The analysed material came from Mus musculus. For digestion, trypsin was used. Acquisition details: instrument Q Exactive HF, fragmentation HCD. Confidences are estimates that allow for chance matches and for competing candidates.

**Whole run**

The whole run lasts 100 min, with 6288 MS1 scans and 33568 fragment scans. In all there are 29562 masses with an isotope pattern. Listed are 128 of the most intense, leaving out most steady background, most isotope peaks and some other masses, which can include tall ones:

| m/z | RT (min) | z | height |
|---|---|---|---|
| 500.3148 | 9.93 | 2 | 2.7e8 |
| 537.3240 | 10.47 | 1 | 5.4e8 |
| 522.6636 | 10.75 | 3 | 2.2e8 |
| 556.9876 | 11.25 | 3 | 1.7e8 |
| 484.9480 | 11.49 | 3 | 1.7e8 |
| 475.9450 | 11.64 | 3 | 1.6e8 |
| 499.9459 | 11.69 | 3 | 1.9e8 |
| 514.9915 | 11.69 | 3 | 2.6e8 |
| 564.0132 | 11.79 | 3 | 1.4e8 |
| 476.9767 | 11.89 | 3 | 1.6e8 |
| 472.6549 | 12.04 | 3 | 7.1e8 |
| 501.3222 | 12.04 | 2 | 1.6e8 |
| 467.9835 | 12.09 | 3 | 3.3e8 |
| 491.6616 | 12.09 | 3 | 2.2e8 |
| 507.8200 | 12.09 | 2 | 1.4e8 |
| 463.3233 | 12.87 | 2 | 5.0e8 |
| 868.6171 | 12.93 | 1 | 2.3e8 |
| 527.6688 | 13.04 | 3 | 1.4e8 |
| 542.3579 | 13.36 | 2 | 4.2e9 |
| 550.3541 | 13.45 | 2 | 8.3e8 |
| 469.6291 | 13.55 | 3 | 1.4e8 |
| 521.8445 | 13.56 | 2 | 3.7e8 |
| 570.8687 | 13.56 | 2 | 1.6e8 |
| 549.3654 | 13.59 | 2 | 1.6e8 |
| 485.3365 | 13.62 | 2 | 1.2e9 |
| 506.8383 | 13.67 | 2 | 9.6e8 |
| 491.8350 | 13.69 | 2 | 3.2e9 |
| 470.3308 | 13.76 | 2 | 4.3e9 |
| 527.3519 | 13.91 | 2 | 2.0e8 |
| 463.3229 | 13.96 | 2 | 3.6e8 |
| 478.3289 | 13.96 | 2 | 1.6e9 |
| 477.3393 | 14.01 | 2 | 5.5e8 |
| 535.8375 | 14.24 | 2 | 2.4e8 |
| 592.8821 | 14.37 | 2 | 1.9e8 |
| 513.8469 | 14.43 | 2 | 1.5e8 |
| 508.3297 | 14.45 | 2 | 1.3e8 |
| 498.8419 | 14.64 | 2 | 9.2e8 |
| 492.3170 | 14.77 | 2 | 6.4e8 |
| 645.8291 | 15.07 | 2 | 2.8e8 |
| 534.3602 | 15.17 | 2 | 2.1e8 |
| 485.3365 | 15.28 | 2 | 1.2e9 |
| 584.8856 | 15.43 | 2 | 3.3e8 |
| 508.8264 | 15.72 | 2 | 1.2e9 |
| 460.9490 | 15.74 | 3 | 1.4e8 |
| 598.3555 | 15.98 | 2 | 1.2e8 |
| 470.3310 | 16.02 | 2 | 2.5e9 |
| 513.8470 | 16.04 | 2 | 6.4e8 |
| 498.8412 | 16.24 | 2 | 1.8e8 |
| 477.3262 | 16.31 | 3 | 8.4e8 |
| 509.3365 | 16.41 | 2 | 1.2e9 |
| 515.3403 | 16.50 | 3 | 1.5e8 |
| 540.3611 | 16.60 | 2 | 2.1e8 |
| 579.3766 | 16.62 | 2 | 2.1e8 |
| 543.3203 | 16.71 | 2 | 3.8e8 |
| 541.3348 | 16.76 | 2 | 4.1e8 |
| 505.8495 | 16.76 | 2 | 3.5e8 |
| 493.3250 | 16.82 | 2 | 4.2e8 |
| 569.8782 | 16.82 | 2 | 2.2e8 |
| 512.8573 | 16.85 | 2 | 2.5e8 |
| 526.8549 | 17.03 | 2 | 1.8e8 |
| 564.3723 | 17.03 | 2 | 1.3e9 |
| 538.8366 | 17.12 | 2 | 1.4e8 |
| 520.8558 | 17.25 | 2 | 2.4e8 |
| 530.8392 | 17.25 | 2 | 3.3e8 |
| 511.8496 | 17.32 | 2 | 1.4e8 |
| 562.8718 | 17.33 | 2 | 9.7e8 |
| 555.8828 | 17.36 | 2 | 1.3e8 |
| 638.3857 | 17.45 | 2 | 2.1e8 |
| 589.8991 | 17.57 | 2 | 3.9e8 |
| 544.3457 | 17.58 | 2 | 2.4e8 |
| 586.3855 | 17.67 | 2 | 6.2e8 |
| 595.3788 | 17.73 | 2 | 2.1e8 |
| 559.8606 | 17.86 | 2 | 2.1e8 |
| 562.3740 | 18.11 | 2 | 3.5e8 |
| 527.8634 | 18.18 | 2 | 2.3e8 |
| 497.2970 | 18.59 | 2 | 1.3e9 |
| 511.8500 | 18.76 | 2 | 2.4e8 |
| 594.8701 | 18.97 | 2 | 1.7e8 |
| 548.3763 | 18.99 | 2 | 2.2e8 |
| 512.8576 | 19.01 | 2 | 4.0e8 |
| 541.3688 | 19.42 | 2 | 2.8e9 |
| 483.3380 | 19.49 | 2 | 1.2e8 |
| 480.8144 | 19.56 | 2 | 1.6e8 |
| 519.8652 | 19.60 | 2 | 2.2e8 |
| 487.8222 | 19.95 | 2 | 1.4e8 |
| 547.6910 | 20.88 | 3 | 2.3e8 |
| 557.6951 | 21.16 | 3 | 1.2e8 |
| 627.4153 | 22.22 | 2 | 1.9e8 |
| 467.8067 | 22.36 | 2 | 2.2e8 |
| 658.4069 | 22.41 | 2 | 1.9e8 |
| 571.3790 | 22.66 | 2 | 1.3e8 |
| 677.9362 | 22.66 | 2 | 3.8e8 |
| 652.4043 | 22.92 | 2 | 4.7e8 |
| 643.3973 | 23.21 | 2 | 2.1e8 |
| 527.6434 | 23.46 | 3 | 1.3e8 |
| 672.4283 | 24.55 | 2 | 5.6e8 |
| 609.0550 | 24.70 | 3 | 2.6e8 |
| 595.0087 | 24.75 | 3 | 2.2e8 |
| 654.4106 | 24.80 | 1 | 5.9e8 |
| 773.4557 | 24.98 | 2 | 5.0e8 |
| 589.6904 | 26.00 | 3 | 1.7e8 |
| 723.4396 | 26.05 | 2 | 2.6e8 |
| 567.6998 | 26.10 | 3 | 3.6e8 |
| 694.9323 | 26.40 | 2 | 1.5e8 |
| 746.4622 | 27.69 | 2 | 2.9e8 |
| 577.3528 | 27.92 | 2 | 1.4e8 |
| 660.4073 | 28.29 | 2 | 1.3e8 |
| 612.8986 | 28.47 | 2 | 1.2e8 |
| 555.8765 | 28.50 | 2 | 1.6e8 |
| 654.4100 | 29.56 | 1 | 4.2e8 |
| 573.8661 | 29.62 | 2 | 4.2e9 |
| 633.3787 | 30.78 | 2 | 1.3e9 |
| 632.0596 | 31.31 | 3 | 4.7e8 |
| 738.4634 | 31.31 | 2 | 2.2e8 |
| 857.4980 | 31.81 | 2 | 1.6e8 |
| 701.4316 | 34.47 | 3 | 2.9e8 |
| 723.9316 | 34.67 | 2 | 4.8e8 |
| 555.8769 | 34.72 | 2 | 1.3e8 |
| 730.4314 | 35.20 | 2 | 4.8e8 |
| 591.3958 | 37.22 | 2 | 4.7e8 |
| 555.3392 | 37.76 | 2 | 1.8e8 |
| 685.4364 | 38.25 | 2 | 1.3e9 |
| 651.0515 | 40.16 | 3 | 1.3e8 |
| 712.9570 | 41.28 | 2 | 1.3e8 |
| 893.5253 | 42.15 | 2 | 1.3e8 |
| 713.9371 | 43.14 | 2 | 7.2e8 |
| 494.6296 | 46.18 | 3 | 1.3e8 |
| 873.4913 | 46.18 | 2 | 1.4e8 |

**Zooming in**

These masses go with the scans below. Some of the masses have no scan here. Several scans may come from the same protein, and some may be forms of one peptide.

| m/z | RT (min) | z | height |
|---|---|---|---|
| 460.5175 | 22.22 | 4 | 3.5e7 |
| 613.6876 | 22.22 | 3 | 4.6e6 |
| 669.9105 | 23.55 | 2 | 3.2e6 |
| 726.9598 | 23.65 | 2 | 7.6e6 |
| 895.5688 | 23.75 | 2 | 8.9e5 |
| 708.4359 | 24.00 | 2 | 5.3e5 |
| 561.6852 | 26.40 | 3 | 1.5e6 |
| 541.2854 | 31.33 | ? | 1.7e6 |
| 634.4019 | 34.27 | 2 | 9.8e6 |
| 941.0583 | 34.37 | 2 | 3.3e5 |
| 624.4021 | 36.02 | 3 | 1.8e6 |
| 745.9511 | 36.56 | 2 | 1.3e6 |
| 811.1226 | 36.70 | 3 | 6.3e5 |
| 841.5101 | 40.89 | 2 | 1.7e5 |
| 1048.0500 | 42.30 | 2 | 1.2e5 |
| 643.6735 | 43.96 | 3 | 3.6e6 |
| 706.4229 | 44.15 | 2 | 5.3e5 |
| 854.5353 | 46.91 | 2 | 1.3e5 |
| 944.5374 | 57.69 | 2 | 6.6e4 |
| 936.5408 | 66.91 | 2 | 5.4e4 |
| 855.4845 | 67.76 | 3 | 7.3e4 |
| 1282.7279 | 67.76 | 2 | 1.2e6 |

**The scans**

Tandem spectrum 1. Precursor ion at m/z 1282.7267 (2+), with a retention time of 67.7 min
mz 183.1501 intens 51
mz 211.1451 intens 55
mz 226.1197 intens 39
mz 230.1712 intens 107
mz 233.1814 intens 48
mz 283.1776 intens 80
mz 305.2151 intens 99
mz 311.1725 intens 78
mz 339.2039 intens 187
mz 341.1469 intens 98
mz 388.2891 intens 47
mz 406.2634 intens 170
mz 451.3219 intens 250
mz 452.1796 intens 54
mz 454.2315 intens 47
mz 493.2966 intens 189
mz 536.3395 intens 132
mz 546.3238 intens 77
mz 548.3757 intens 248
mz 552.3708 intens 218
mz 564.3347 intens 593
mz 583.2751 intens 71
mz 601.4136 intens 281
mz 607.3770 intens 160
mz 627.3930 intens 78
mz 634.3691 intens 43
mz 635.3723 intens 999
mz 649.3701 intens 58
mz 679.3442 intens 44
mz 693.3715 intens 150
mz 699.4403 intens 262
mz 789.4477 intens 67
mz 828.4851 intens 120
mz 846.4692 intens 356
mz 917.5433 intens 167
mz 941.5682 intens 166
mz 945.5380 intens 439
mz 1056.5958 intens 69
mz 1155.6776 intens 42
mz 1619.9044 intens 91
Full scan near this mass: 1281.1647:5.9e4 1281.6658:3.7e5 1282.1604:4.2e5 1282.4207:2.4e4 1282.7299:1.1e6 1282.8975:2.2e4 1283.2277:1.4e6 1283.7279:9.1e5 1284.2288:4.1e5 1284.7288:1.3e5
Peak labels: y1 451.32, y2 552.37, y3 699.44, y4 828.49, y5 941.57, y6 1056.60, y11 1619.90, b1 406.26, b2 493.30, b3 564.33, b4 635.37, b6 789.45, b7 846.47, b8 945.54, b10 1155.68, b3-H2O 546.32, a3 536.34, a4 607.38, a8 917.54, internal PL-CO 183.15, internal PL 211.15, internal QP 226.12, internal PGGV 311.17, internal PLQ 339.20, internal PQD 341.15, internal PQDL 454.23, internal PQDLE 583.28, internal PLQPQD 679.34, cleaved tag 305.22
Call: (tmtpro)-TSAAPGGVPLQPQDLEFTK(tmtpro) (almost certain)

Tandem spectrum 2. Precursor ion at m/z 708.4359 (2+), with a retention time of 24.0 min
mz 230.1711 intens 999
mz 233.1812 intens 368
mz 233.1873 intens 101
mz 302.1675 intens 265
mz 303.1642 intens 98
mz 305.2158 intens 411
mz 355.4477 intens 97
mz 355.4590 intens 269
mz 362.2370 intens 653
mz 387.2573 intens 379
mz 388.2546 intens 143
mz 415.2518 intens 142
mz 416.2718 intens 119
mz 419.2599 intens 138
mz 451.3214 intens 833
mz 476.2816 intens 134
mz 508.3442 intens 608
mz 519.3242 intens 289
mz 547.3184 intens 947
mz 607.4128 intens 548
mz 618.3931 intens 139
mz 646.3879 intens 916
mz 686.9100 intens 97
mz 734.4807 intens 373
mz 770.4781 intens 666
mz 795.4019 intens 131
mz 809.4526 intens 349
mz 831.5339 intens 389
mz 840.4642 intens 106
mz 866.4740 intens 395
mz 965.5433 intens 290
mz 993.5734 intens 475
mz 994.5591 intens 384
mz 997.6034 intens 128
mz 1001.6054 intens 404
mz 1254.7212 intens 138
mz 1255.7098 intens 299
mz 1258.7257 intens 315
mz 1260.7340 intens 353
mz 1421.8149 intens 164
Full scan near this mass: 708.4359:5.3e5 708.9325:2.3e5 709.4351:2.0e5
Peak labels: y1 451.32, y3 607.41, y4 770.48, y7 997.60, b1 419.26, b2 476.28, b3 547.32, b4 646.39, b5 809.45, b6 866.47, b7 965.54, a3 519.32, a4 618.39, cleaved tag 305.22
Call: (tmtpro)-NGAVYGVK(tmtpro) (almost certain)

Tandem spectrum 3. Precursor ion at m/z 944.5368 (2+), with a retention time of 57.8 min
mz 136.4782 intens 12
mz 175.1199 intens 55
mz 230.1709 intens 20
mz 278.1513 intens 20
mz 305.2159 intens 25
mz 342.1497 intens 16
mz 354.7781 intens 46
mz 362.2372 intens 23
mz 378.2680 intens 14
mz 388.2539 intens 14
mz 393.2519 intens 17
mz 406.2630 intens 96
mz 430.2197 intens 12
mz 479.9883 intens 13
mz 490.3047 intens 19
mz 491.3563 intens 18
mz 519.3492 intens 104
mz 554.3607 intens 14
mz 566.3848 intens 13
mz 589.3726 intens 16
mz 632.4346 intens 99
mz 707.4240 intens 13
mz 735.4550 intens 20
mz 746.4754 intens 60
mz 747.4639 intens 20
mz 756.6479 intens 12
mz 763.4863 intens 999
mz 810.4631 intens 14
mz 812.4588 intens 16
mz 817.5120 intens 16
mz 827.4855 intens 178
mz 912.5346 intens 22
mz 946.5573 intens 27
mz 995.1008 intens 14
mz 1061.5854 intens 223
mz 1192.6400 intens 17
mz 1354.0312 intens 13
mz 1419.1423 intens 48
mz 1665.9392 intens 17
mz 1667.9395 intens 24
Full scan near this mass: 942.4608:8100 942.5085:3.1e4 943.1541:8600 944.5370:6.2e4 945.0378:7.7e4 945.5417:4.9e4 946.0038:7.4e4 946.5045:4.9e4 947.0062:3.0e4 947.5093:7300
Peak labels: y1 175.12, y7 827.49, b1 406.26, b2 519.35, b3 632.43, b4 746.48, b5 817.51, b6 946.56, b7 1061.59, y7-CH4SO 763.49, y7-NH3 810.46, y11-CH4SO 1192.64, a1 378.27, a2 491.36, parent-CH4SO++ 912.53, internal PPM(ox) 342.15, cleaved tag 305.22
Call: (tmtpro)-TLINAEDPPM(ox)IVVR (almost certain)

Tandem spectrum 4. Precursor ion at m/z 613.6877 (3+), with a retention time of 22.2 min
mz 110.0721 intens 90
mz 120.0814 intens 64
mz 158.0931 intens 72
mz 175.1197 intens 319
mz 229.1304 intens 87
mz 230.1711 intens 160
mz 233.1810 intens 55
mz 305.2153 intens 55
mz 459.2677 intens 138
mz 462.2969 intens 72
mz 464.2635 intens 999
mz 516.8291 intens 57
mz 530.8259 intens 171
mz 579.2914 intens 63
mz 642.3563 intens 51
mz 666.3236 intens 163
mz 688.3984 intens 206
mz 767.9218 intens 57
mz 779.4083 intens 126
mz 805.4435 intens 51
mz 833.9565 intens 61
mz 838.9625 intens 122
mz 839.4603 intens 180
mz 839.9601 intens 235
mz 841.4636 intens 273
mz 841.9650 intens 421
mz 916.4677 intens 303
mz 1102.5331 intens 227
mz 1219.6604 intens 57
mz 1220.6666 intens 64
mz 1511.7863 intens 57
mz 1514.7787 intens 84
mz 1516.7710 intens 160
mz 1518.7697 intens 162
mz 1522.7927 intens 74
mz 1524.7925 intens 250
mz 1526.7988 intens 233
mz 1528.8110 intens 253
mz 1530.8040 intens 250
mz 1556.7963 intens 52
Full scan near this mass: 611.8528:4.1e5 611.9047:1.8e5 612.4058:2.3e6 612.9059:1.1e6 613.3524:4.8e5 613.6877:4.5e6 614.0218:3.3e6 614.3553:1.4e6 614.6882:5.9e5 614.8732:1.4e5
Peak labels: y1 175.12, y4 464.26, y5 579.29, y6 666.32, y7 779.41, y8 916.47, y10 1102.53, b3++ 462.30, b4++ 530.83, b7++ 688.40, y1-NH3 158.09, y2-NH3 229.13, imm H 110.07, imm F 120.08, cleaved tag 305.22
Call: (tmtpro)-K(tmtpro)GEHLSDAFAR (almost certain)

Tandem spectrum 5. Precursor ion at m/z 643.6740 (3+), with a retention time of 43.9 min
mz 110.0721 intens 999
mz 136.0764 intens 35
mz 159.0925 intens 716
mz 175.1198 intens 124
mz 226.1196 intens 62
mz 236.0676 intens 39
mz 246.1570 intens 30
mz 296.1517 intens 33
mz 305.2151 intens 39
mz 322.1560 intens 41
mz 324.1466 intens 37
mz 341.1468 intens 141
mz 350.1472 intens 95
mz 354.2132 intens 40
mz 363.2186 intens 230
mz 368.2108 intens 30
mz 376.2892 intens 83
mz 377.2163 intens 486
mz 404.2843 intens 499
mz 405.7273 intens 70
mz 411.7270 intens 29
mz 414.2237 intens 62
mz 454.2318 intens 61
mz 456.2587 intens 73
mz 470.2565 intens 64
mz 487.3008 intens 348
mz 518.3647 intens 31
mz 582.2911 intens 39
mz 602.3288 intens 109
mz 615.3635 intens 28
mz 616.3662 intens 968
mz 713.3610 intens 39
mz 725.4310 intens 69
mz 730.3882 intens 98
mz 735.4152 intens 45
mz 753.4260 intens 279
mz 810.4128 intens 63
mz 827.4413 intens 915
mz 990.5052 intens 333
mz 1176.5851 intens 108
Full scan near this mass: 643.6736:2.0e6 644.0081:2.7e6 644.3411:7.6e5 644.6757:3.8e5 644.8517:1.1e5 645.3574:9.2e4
Peak labels: y1 175.12, y2 246.16, y4 487.30, y5 602.33, y6 730.39, y7 827.44, y7++ 414.22, y8 990.51, y9 1176.59, b1 404.28, b3 616.37, b4 753.43, b4++ 377.22, b5++ 470.26, y6-NH3 713.36, y7-NH3 810.41, b4-H2O 735.42, b4-H2O++ 368.21, a1 376.29, a4 725.43, internal PQ 226.12, internal HW-CO 296.15, internal HW 324.15, internal PQD 341.15, internal PDH 350.15, internal PQDL 454.23, internal PQDLQ 582.29, imm H 110.07, imm Y 136.08, imm W 159.09, cleaved tag 305.22
Call: (tmtpro)-VPDHWYPQDLQAR (almost certain)

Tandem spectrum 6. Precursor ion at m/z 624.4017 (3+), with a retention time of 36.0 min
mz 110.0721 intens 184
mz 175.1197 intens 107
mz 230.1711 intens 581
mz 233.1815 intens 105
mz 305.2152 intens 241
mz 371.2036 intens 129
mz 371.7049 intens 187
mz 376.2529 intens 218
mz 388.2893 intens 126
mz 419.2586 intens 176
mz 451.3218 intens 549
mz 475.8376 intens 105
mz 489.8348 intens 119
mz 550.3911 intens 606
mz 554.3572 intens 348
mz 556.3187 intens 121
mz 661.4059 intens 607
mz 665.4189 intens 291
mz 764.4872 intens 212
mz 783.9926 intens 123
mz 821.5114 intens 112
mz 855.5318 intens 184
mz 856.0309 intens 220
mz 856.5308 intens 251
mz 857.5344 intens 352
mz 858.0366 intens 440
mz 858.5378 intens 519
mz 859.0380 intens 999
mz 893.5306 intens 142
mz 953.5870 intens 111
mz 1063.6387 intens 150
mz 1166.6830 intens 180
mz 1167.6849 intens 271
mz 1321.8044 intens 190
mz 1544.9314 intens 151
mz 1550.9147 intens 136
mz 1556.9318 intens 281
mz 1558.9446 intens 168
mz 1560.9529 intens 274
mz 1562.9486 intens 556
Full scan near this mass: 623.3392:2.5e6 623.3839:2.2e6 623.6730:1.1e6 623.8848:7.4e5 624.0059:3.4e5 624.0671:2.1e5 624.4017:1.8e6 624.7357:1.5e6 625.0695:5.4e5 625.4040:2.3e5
Peak labels: y1 451.32, y2 550.39, y3 665.42, y4 764.49, y5 893.53, y7 1063.64, b1 376.25, b4++ 489.83, b5++ 554.36, b7 1321.80, b7++ 661.41, cleaved tag 305.22
Call: (tmtpro)-AK(tmtpro)GLEVDVK(tmtpro) (almost certain)

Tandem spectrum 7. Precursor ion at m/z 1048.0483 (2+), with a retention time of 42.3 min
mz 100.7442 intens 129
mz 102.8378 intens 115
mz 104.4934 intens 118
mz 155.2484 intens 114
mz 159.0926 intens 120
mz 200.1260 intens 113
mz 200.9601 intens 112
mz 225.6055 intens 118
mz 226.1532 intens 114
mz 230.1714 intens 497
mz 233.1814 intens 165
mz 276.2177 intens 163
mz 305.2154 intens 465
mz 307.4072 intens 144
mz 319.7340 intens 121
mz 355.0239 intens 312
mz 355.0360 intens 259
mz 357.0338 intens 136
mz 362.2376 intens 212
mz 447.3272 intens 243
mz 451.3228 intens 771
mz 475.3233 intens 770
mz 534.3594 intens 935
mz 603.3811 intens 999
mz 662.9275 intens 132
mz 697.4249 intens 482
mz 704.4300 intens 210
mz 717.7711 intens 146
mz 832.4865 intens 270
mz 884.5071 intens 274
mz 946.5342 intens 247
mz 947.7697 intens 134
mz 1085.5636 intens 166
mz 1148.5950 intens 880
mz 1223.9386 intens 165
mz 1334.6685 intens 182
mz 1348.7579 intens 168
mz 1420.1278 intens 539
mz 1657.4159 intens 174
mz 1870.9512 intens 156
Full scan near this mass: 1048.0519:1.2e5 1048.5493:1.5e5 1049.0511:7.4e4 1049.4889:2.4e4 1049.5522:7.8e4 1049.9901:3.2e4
Peak labels: y1 451.32, b1 362.24, b2 475.32, b3 603.38, b4 704.43, b5 832.49, b6 946.53, b8 1148.60, b9 1334.67, y2-CH4SO 534.36, y3-CH4SO 697.42, y6-CH4SO 1085.56, a2 447.33, imm W 159.09, cleaved tag 305.22
Call: (tmtpro)-GLQTQNSDWYM(ox)K(tmtpro) (almost certain)

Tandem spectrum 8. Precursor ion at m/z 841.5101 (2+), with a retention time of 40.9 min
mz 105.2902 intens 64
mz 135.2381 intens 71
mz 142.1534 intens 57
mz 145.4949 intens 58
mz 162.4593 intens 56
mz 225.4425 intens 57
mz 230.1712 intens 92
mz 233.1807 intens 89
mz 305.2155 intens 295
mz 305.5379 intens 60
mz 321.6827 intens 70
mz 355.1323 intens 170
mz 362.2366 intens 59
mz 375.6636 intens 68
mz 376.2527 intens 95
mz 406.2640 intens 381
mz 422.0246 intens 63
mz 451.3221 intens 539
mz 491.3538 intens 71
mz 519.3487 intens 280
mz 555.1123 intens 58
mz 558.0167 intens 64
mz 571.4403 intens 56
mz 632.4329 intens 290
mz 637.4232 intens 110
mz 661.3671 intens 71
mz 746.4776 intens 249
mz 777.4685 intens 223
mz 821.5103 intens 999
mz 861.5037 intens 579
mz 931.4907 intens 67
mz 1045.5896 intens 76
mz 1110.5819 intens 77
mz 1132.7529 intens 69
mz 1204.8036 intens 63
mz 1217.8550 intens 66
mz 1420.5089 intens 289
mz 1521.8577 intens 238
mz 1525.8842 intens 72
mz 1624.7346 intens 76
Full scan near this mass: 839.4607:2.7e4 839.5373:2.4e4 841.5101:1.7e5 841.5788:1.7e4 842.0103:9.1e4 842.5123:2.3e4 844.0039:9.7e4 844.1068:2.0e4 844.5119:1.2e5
Peak labels: y1 451.32, y3 637.42, y5 821.51, b1 406.26, b2 519.35, b3 632.43, b4 746.48, b5 861.50, b7 1045.59, a2 491.35, cleaved tag 305.22
Call: (tmtpro)-TLLNDPSSVK(tmtpro) (almost certain)

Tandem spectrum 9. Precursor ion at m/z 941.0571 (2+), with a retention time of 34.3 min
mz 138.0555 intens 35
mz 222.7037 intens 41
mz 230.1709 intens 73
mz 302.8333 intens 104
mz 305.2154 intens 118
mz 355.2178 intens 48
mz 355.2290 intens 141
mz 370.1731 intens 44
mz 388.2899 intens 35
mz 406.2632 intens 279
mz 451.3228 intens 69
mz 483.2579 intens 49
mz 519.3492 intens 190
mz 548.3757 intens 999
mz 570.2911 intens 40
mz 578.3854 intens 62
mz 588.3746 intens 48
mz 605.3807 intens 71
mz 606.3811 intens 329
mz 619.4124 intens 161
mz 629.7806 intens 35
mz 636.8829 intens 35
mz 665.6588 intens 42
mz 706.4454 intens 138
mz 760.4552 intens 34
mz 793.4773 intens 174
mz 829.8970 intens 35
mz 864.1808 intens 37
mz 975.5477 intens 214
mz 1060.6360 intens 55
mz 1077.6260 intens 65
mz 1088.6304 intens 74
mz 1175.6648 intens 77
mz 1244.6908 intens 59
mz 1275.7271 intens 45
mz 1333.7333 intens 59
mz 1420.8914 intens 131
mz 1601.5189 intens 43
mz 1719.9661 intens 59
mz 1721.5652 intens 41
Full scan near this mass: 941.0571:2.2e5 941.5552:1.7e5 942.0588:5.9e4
Peak labels: y1 451.32, y2 548.38, y3 619.41, y4 706.45, y5 793.48, y8 1077.63, y10 1275.73, b1 406.26, b2 519.35, b3 606.38, b7 975.55, b8 1088.63, b9 1175.66, b11 1333.73, b3-H2O 588.37, b10-H2O 1244.69, a3 578.39, a8 1060.64, internal PTGN 370.17, internal PTGNI 483.26, internal PTGNIS 570.29, cleaved tag 305.22
Call: (tmtpro)-TLSPTGNISSAPK(tmtpro) (almost certain)

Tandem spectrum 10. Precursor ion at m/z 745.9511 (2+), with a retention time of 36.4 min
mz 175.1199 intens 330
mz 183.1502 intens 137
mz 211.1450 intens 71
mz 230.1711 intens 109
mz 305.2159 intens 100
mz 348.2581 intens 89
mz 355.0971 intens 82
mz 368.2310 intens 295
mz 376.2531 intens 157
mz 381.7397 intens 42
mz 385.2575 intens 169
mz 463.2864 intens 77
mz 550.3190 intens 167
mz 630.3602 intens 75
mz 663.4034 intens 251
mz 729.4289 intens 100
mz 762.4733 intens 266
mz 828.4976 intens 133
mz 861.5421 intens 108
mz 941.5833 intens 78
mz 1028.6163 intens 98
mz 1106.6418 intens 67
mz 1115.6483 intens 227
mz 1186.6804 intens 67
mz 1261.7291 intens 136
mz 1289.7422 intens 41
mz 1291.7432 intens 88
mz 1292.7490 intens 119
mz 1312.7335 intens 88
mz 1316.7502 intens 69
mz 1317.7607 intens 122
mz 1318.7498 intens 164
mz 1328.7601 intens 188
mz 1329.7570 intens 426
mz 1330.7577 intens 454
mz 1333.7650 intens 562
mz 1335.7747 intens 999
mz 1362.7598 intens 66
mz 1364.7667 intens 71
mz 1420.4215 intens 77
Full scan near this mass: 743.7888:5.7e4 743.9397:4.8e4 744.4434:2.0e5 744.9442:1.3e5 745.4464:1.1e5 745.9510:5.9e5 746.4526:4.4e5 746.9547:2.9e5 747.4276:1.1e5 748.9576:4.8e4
Peak labels: y1 175.12, y3 385.26, y6 630.36, y7 729.43, y8 828.50, y9 941.58, y10 1028.62, y11 1115.65, b1 376.25, b2 463.29, b3 550.32, b4 663.40, b5 762.47, b6 861.54, b9 1106.64, y3-NH3 368.23, a1 348.26, cleaved tag 305.22
Call: (tmtpro)-ASSIVVSGTPIR (almost certain)

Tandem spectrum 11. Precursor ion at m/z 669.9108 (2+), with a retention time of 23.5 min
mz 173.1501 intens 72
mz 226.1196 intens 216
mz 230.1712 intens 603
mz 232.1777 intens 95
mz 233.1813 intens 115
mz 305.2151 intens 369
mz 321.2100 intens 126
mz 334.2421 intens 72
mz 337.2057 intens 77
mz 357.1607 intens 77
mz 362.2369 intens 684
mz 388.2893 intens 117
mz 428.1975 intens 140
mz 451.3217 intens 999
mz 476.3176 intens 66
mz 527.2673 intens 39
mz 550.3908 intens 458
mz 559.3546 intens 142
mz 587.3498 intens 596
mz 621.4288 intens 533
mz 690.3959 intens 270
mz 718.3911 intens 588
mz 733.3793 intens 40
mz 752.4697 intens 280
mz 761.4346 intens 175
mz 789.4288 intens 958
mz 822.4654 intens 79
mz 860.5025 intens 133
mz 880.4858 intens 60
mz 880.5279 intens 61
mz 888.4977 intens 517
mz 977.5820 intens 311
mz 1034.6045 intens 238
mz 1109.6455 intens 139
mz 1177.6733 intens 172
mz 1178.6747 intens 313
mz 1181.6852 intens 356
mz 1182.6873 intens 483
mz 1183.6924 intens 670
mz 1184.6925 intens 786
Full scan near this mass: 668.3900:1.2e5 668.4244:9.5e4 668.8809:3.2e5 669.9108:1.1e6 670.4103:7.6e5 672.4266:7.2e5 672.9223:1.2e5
Peak labels: y1 451.32, y2 550.39, y3 621.43, y4 752.47, y5 880.53, y6 977.58, b1 362.24, b3 587.35, b4 718.39, b5 789.43, b6 888.50, a1 334.24, a3 559.35, a4 690.40, a5 761.43, a6 860.50, internal PQ 226.12, internal PQM 357.16, internal PQMA 428.20, internal PQMAV 527.27, cleaved tag 305.22
Call: (tmtpro)-GPQMAVK(tmtpro) (almost certain)

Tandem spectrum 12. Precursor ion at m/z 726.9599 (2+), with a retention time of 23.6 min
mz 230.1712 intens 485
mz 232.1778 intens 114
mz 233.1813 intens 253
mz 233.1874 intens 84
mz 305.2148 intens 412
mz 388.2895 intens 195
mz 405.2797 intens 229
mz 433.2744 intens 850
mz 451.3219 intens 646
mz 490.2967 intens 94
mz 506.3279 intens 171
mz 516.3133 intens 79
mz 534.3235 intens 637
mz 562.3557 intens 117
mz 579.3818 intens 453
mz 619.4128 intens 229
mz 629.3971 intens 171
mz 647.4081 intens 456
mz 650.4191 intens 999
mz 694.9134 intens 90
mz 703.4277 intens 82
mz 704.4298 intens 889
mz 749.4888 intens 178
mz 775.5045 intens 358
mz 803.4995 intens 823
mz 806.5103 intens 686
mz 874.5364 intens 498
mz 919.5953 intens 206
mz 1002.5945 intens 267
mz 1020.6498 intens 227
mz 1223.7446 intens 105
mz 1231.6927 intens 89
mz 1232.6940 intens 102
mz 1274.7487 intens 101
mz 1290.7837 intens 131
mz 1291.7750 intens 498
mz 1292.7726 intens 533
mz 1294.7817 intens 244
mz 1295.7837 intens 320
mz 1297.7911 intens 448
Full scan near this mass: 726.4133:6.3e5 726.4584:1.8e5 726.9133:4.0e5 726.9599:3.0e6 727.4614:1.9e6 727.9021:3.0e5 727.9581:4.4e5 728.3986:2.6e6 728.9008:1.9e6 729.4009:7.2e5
Peak labels: y1 451.32, y2 579.38, y3 650.42, y4 749.49, y5 806.51, y6 919.60, y7 1020.65, b1 433.27, b2 534.32, b3 647.41, b4 704.43, b5 803.50, b6 874.54, b7 1002.59, y2-NH3 562.36, b2-H2O 516.31, b3-H2O 629.40, a1 405.28, a2 506.33, a3 619.41, a5 775.50, cleaved tag 305.21
Call: (tmtpro)-QTLGVAQK(tmtpro) (almost certain)

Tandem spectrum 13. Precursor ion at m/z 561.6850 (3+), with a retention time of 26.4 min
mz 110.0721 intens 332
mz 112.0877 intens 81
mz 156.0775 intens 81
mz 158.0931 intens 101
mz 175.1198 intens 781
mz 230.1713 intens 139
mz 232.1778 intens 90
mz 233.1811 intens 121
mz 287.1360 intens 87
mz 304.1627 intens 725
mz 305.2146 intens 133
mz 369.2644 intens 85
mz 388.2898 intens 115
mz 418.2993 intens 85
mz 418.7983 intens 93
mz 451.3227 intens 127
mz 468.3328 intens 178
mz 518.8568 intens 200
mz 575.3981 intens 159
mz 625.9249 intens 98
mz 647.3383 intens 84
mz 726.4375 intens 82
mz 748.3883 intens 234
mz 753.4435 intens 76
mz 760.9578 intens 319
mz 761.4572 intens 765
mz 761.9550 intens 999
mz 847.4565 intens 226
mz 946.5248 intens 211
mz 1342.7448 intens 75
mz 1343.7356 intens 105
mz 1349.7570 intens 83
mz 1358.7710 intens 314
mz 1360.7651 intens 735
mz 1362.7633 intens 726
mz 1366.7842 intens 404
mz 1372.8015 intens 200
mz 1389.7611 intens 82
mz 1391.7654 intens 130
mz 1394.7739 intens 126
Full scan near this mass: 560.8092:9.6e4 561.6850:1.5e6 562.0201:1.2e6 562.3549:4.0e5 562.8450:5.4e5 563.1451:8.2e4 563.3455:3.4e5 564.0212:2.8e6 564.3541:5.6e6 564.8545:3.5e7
Peak labels: y1 175.12, y2 304.16, y5 647.34, y6 748.39, y7 847.46, y8 946.52, b1++ 369.26, b2++ 418.80, b3++ 468.33, b4++ 518.86, b5++ 575.40, b6++ 625.92, y1-NH3 158.09, y2-NH3 287.14, imm R-NH3 112.09, cleaved tag 305.21
Call: (tmtpro)-K(tmtpro)VVTLTEER (almost certain)

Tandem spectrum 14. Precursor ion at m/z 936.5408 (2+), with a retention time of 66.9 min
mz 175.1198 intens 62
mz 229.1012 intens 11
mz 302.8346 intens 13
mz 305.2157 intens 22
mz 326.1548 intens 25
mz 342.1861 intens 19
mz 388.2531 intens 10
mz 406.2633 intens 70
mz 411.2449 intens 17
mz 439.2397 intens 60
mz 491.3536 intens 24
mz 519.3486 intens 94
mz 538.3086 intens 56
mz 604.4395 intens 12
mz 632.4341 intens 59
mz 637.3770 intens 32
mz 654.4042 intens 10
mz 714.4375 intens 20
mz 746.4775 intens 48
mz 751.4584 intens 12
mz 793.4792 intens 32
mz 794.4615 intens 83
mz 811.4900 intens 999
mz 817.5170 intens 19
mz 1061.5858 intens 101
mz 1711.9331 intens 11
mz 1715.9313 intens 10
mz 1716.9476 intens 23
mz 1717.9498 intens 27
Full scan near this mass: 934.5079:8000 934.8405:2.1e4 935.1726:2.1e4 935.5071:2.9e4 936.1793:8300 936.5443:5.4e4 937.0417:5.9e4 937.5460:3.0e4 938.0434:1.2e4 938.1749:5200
Relative to scan 3, this peptide measures about 15.99 Da lighter. Shared peaks include that scan's b1, b2, b3, b4, b5, b7 and y1. Moved by the same mass: that scan's y7 to 811.49.
Peak labels: y1 175.12, y6 714.44, y7 811.49, b1 406.26, b2 519.35, b3 632.43, b4 746.48, b5 817.52, b7 1061.59, y7-NH3 794.46, a2 491.35, a3 604.44, internal PM 229.10, internal PPM 326.15, internal PMI 342.19, internal PPMI 439.24, internal PPMIV 538.31, internal PPMIVV 637.38, cleaved tag 305.22
Call: (tmtpro)-TLINAEDPPMIVVR (almost certain)

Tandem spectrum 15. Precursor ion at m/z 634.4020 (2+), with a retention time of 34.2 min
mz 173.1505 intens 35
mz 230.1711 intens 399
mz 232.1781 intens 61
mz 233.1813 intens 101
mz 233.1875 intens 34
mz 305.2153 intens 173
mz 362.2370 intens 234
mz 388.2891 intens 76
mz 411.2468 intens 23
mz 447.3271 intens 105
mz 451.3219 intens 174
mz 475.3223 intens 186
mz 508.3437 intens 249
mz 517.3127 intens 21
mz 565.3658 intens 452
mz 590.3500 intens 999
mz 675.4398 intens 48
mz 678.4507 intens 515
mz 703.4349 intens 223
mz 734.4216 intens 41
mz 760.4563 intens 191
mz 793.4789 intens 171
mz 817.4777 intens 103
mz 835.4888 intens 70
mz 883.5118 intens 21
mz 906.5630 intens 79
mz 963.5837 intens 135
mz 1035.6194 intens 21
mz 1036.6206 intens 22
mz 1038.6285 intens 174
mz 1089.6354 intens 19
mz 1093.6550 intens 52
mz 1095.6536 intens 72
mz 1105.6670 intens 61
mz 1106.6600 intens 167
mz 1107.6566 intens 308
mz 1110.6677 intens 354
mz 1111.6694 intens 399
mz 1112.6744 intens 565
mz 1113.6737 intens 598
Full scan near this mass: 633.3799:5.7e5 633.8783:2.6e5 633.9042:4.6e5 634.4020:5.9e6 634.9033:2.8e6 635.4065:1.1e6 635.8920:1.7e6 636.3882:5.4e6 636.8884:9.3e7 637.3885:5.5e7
Peak labels: y1 451.32, y2 508.34, y3 565.37, y4 678.45, y5 793.48, y6 906.56, b1 362.24, b2 475.32, b3 590.35, b4 703.43, b5 760.46, b6 817.48, a2 447.33, a4 675.44, cleaved tag 305.22
Call: (tmtpro)-GLDLGGK(tmtpro) (almost certain)

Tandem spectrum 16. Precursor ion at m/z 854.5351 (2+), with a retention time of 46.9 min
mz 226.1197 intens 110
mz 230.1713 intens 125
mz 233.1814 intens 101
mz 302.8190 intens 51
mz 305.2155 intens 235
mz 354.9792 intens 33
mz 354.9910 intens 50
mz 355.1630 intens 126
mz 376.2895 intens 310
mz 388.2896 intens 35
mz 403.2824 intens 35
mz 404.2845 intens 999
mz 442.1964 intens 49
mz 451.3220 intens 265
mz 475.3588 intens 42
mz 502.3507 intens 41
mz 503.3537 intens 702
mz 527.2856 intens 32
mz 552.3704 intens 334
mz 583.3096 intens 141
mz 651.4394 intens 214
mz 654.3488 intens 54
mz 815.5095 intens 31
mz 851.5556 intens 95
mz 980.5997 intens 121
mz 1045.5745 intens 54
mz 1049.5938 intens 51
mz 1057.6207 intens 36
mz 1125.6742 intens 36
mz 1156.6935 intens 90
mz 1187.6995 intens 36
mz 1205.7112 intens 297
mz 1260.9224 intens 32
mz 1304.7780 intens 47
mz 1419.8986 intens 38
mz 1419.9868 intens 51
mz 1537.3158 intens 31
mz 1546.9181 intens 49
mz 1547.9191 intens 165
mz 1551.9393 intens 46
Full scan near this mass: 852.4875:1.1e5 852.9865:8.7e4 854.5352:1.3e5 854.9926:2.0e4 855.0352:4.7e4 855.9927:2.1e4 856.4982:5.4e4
Peak labels: y1 451.32, y2 552.37, y3 651.44, y5 851.56, y6 980.60, y8 1205.71, y9 1304.78, b1 404.28, b2 503.35, b7 1057.62, b8 1156.69, y8-H2O 1187.70, a1 376.29, a2 475.36, internal PQ 226.12, internal PQE 355.16, internal PQES 442.20, internal PQESLV 654.35, cleaved tag 305.22
Call: (tmtpro)-VVPQESLVTK(tmtpro) (almost certain)

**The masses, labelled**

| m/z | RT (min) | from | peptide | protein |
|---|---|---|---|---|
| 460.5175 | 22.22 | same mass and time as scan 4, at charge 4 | (tmtpro)-K(tmtpro)GEHLSDAFAR | Gstt1 |
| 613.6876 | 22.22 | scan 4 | (tmtpro)-K(tmtpro)GEHLSDAFAR | Gstt1 |
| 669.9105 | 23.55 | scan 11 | (tmtpro)-GPQMAVK(tmtpro) | Ahnak |
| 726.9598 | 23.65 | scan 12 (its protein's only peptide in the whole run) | (tmtpro)-QTLGVAQK(tmtpro) | Slc25a24 (rests on one peptide) |
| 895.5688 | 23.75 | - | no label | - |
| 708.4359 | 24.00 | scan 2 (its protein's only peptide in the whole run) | (tmtpro)-NGAVYGVK(tmtpro) | Pxmp4 (rests on one peptide) |
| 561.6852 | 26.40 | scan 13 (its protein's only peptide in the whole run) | (tmtpro)-K(tmtpro)VVTLTEER | Cox4i2 (rests on one peptide) |
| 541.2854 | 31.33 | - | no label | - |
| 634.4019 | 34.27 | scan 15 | (tmtpro)-GLDLGGK(tmtpro) | Ahnak |
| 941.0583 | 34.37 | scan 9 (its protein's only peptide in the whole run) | (tmtpro)-TLSPTGNISSAPK(tmtpro) | Sun1 (rests on one peptide) |
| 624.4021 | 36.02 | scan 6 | (tmtpro)-AK(tmtpro)GLEVDVK(tmtpro) | Ahnak |
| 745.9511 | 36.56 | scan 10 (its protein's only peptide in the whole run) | (tmtpro)-ASSIVVSGTPIR | Fah (rests on one peptide) |
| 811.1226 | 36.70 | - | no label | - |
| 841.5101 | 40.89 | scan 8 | (tmtpro)-TLLNDPSSVK(tmtpro) | Prom2 |
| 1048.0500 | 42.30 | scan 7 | (tmtpro)-GLQTQNSDWYM(ox)K(tmtpro) | Iqgap1 |
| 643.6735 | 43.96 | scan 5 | (tmtpro)-VPDHWYPQDLQAR | Gstt1 |
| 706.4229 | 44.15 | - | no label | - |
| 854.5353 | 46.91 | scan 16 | (tmtpro)-VVPQESLVTK(tmtpro) | Prom2 |
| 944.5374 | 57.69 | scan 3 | (tmtpro)-TLINAEDPPM(ox)IVVR | Iqgap1 |
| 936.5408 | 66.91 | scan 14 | (tmtpro)-TLINAEDPPMIVVR | Iqgap1 |
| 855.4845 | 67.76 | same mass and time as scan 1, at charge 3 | (tmtpro)-TSAAPGGVPLQPQDLEFTK(tmtpro) | Uqcrc2 |
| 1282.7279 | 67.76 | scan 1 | (tmtpro)-TSAAPGGVPLQPQDLEFTK(tmtpro) | Uqcrc2 |

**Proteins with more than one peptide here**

- Scans 3, 7 and 14: 2 peptides of Ras GTPase-activating-like protein IQGAP1 (Iqgap1, Q9JKF1). These scans cover residues 337-348 and 857-870 of its 1657 residues.
- Scans 4 and 5: 2 peptides of Glutathione S-transferase theta-1 (Gstt1, Q64471). These scans cover residues 37-47 and 80-92 of its 240 residues.
- Scans 6, 11 and 15: 3 peptides of AHNAK nucleoprotein (Ahnak, E9Q616). These scans cover residues 266-272, 537-543 and 604-612 of its 5656 residues.
- Scans 8 and 16: 2 peptides of Prominin-2 (Prom2, Q3UUY6). These scans cover residues 86-95 and 674-683 of its 835 residues.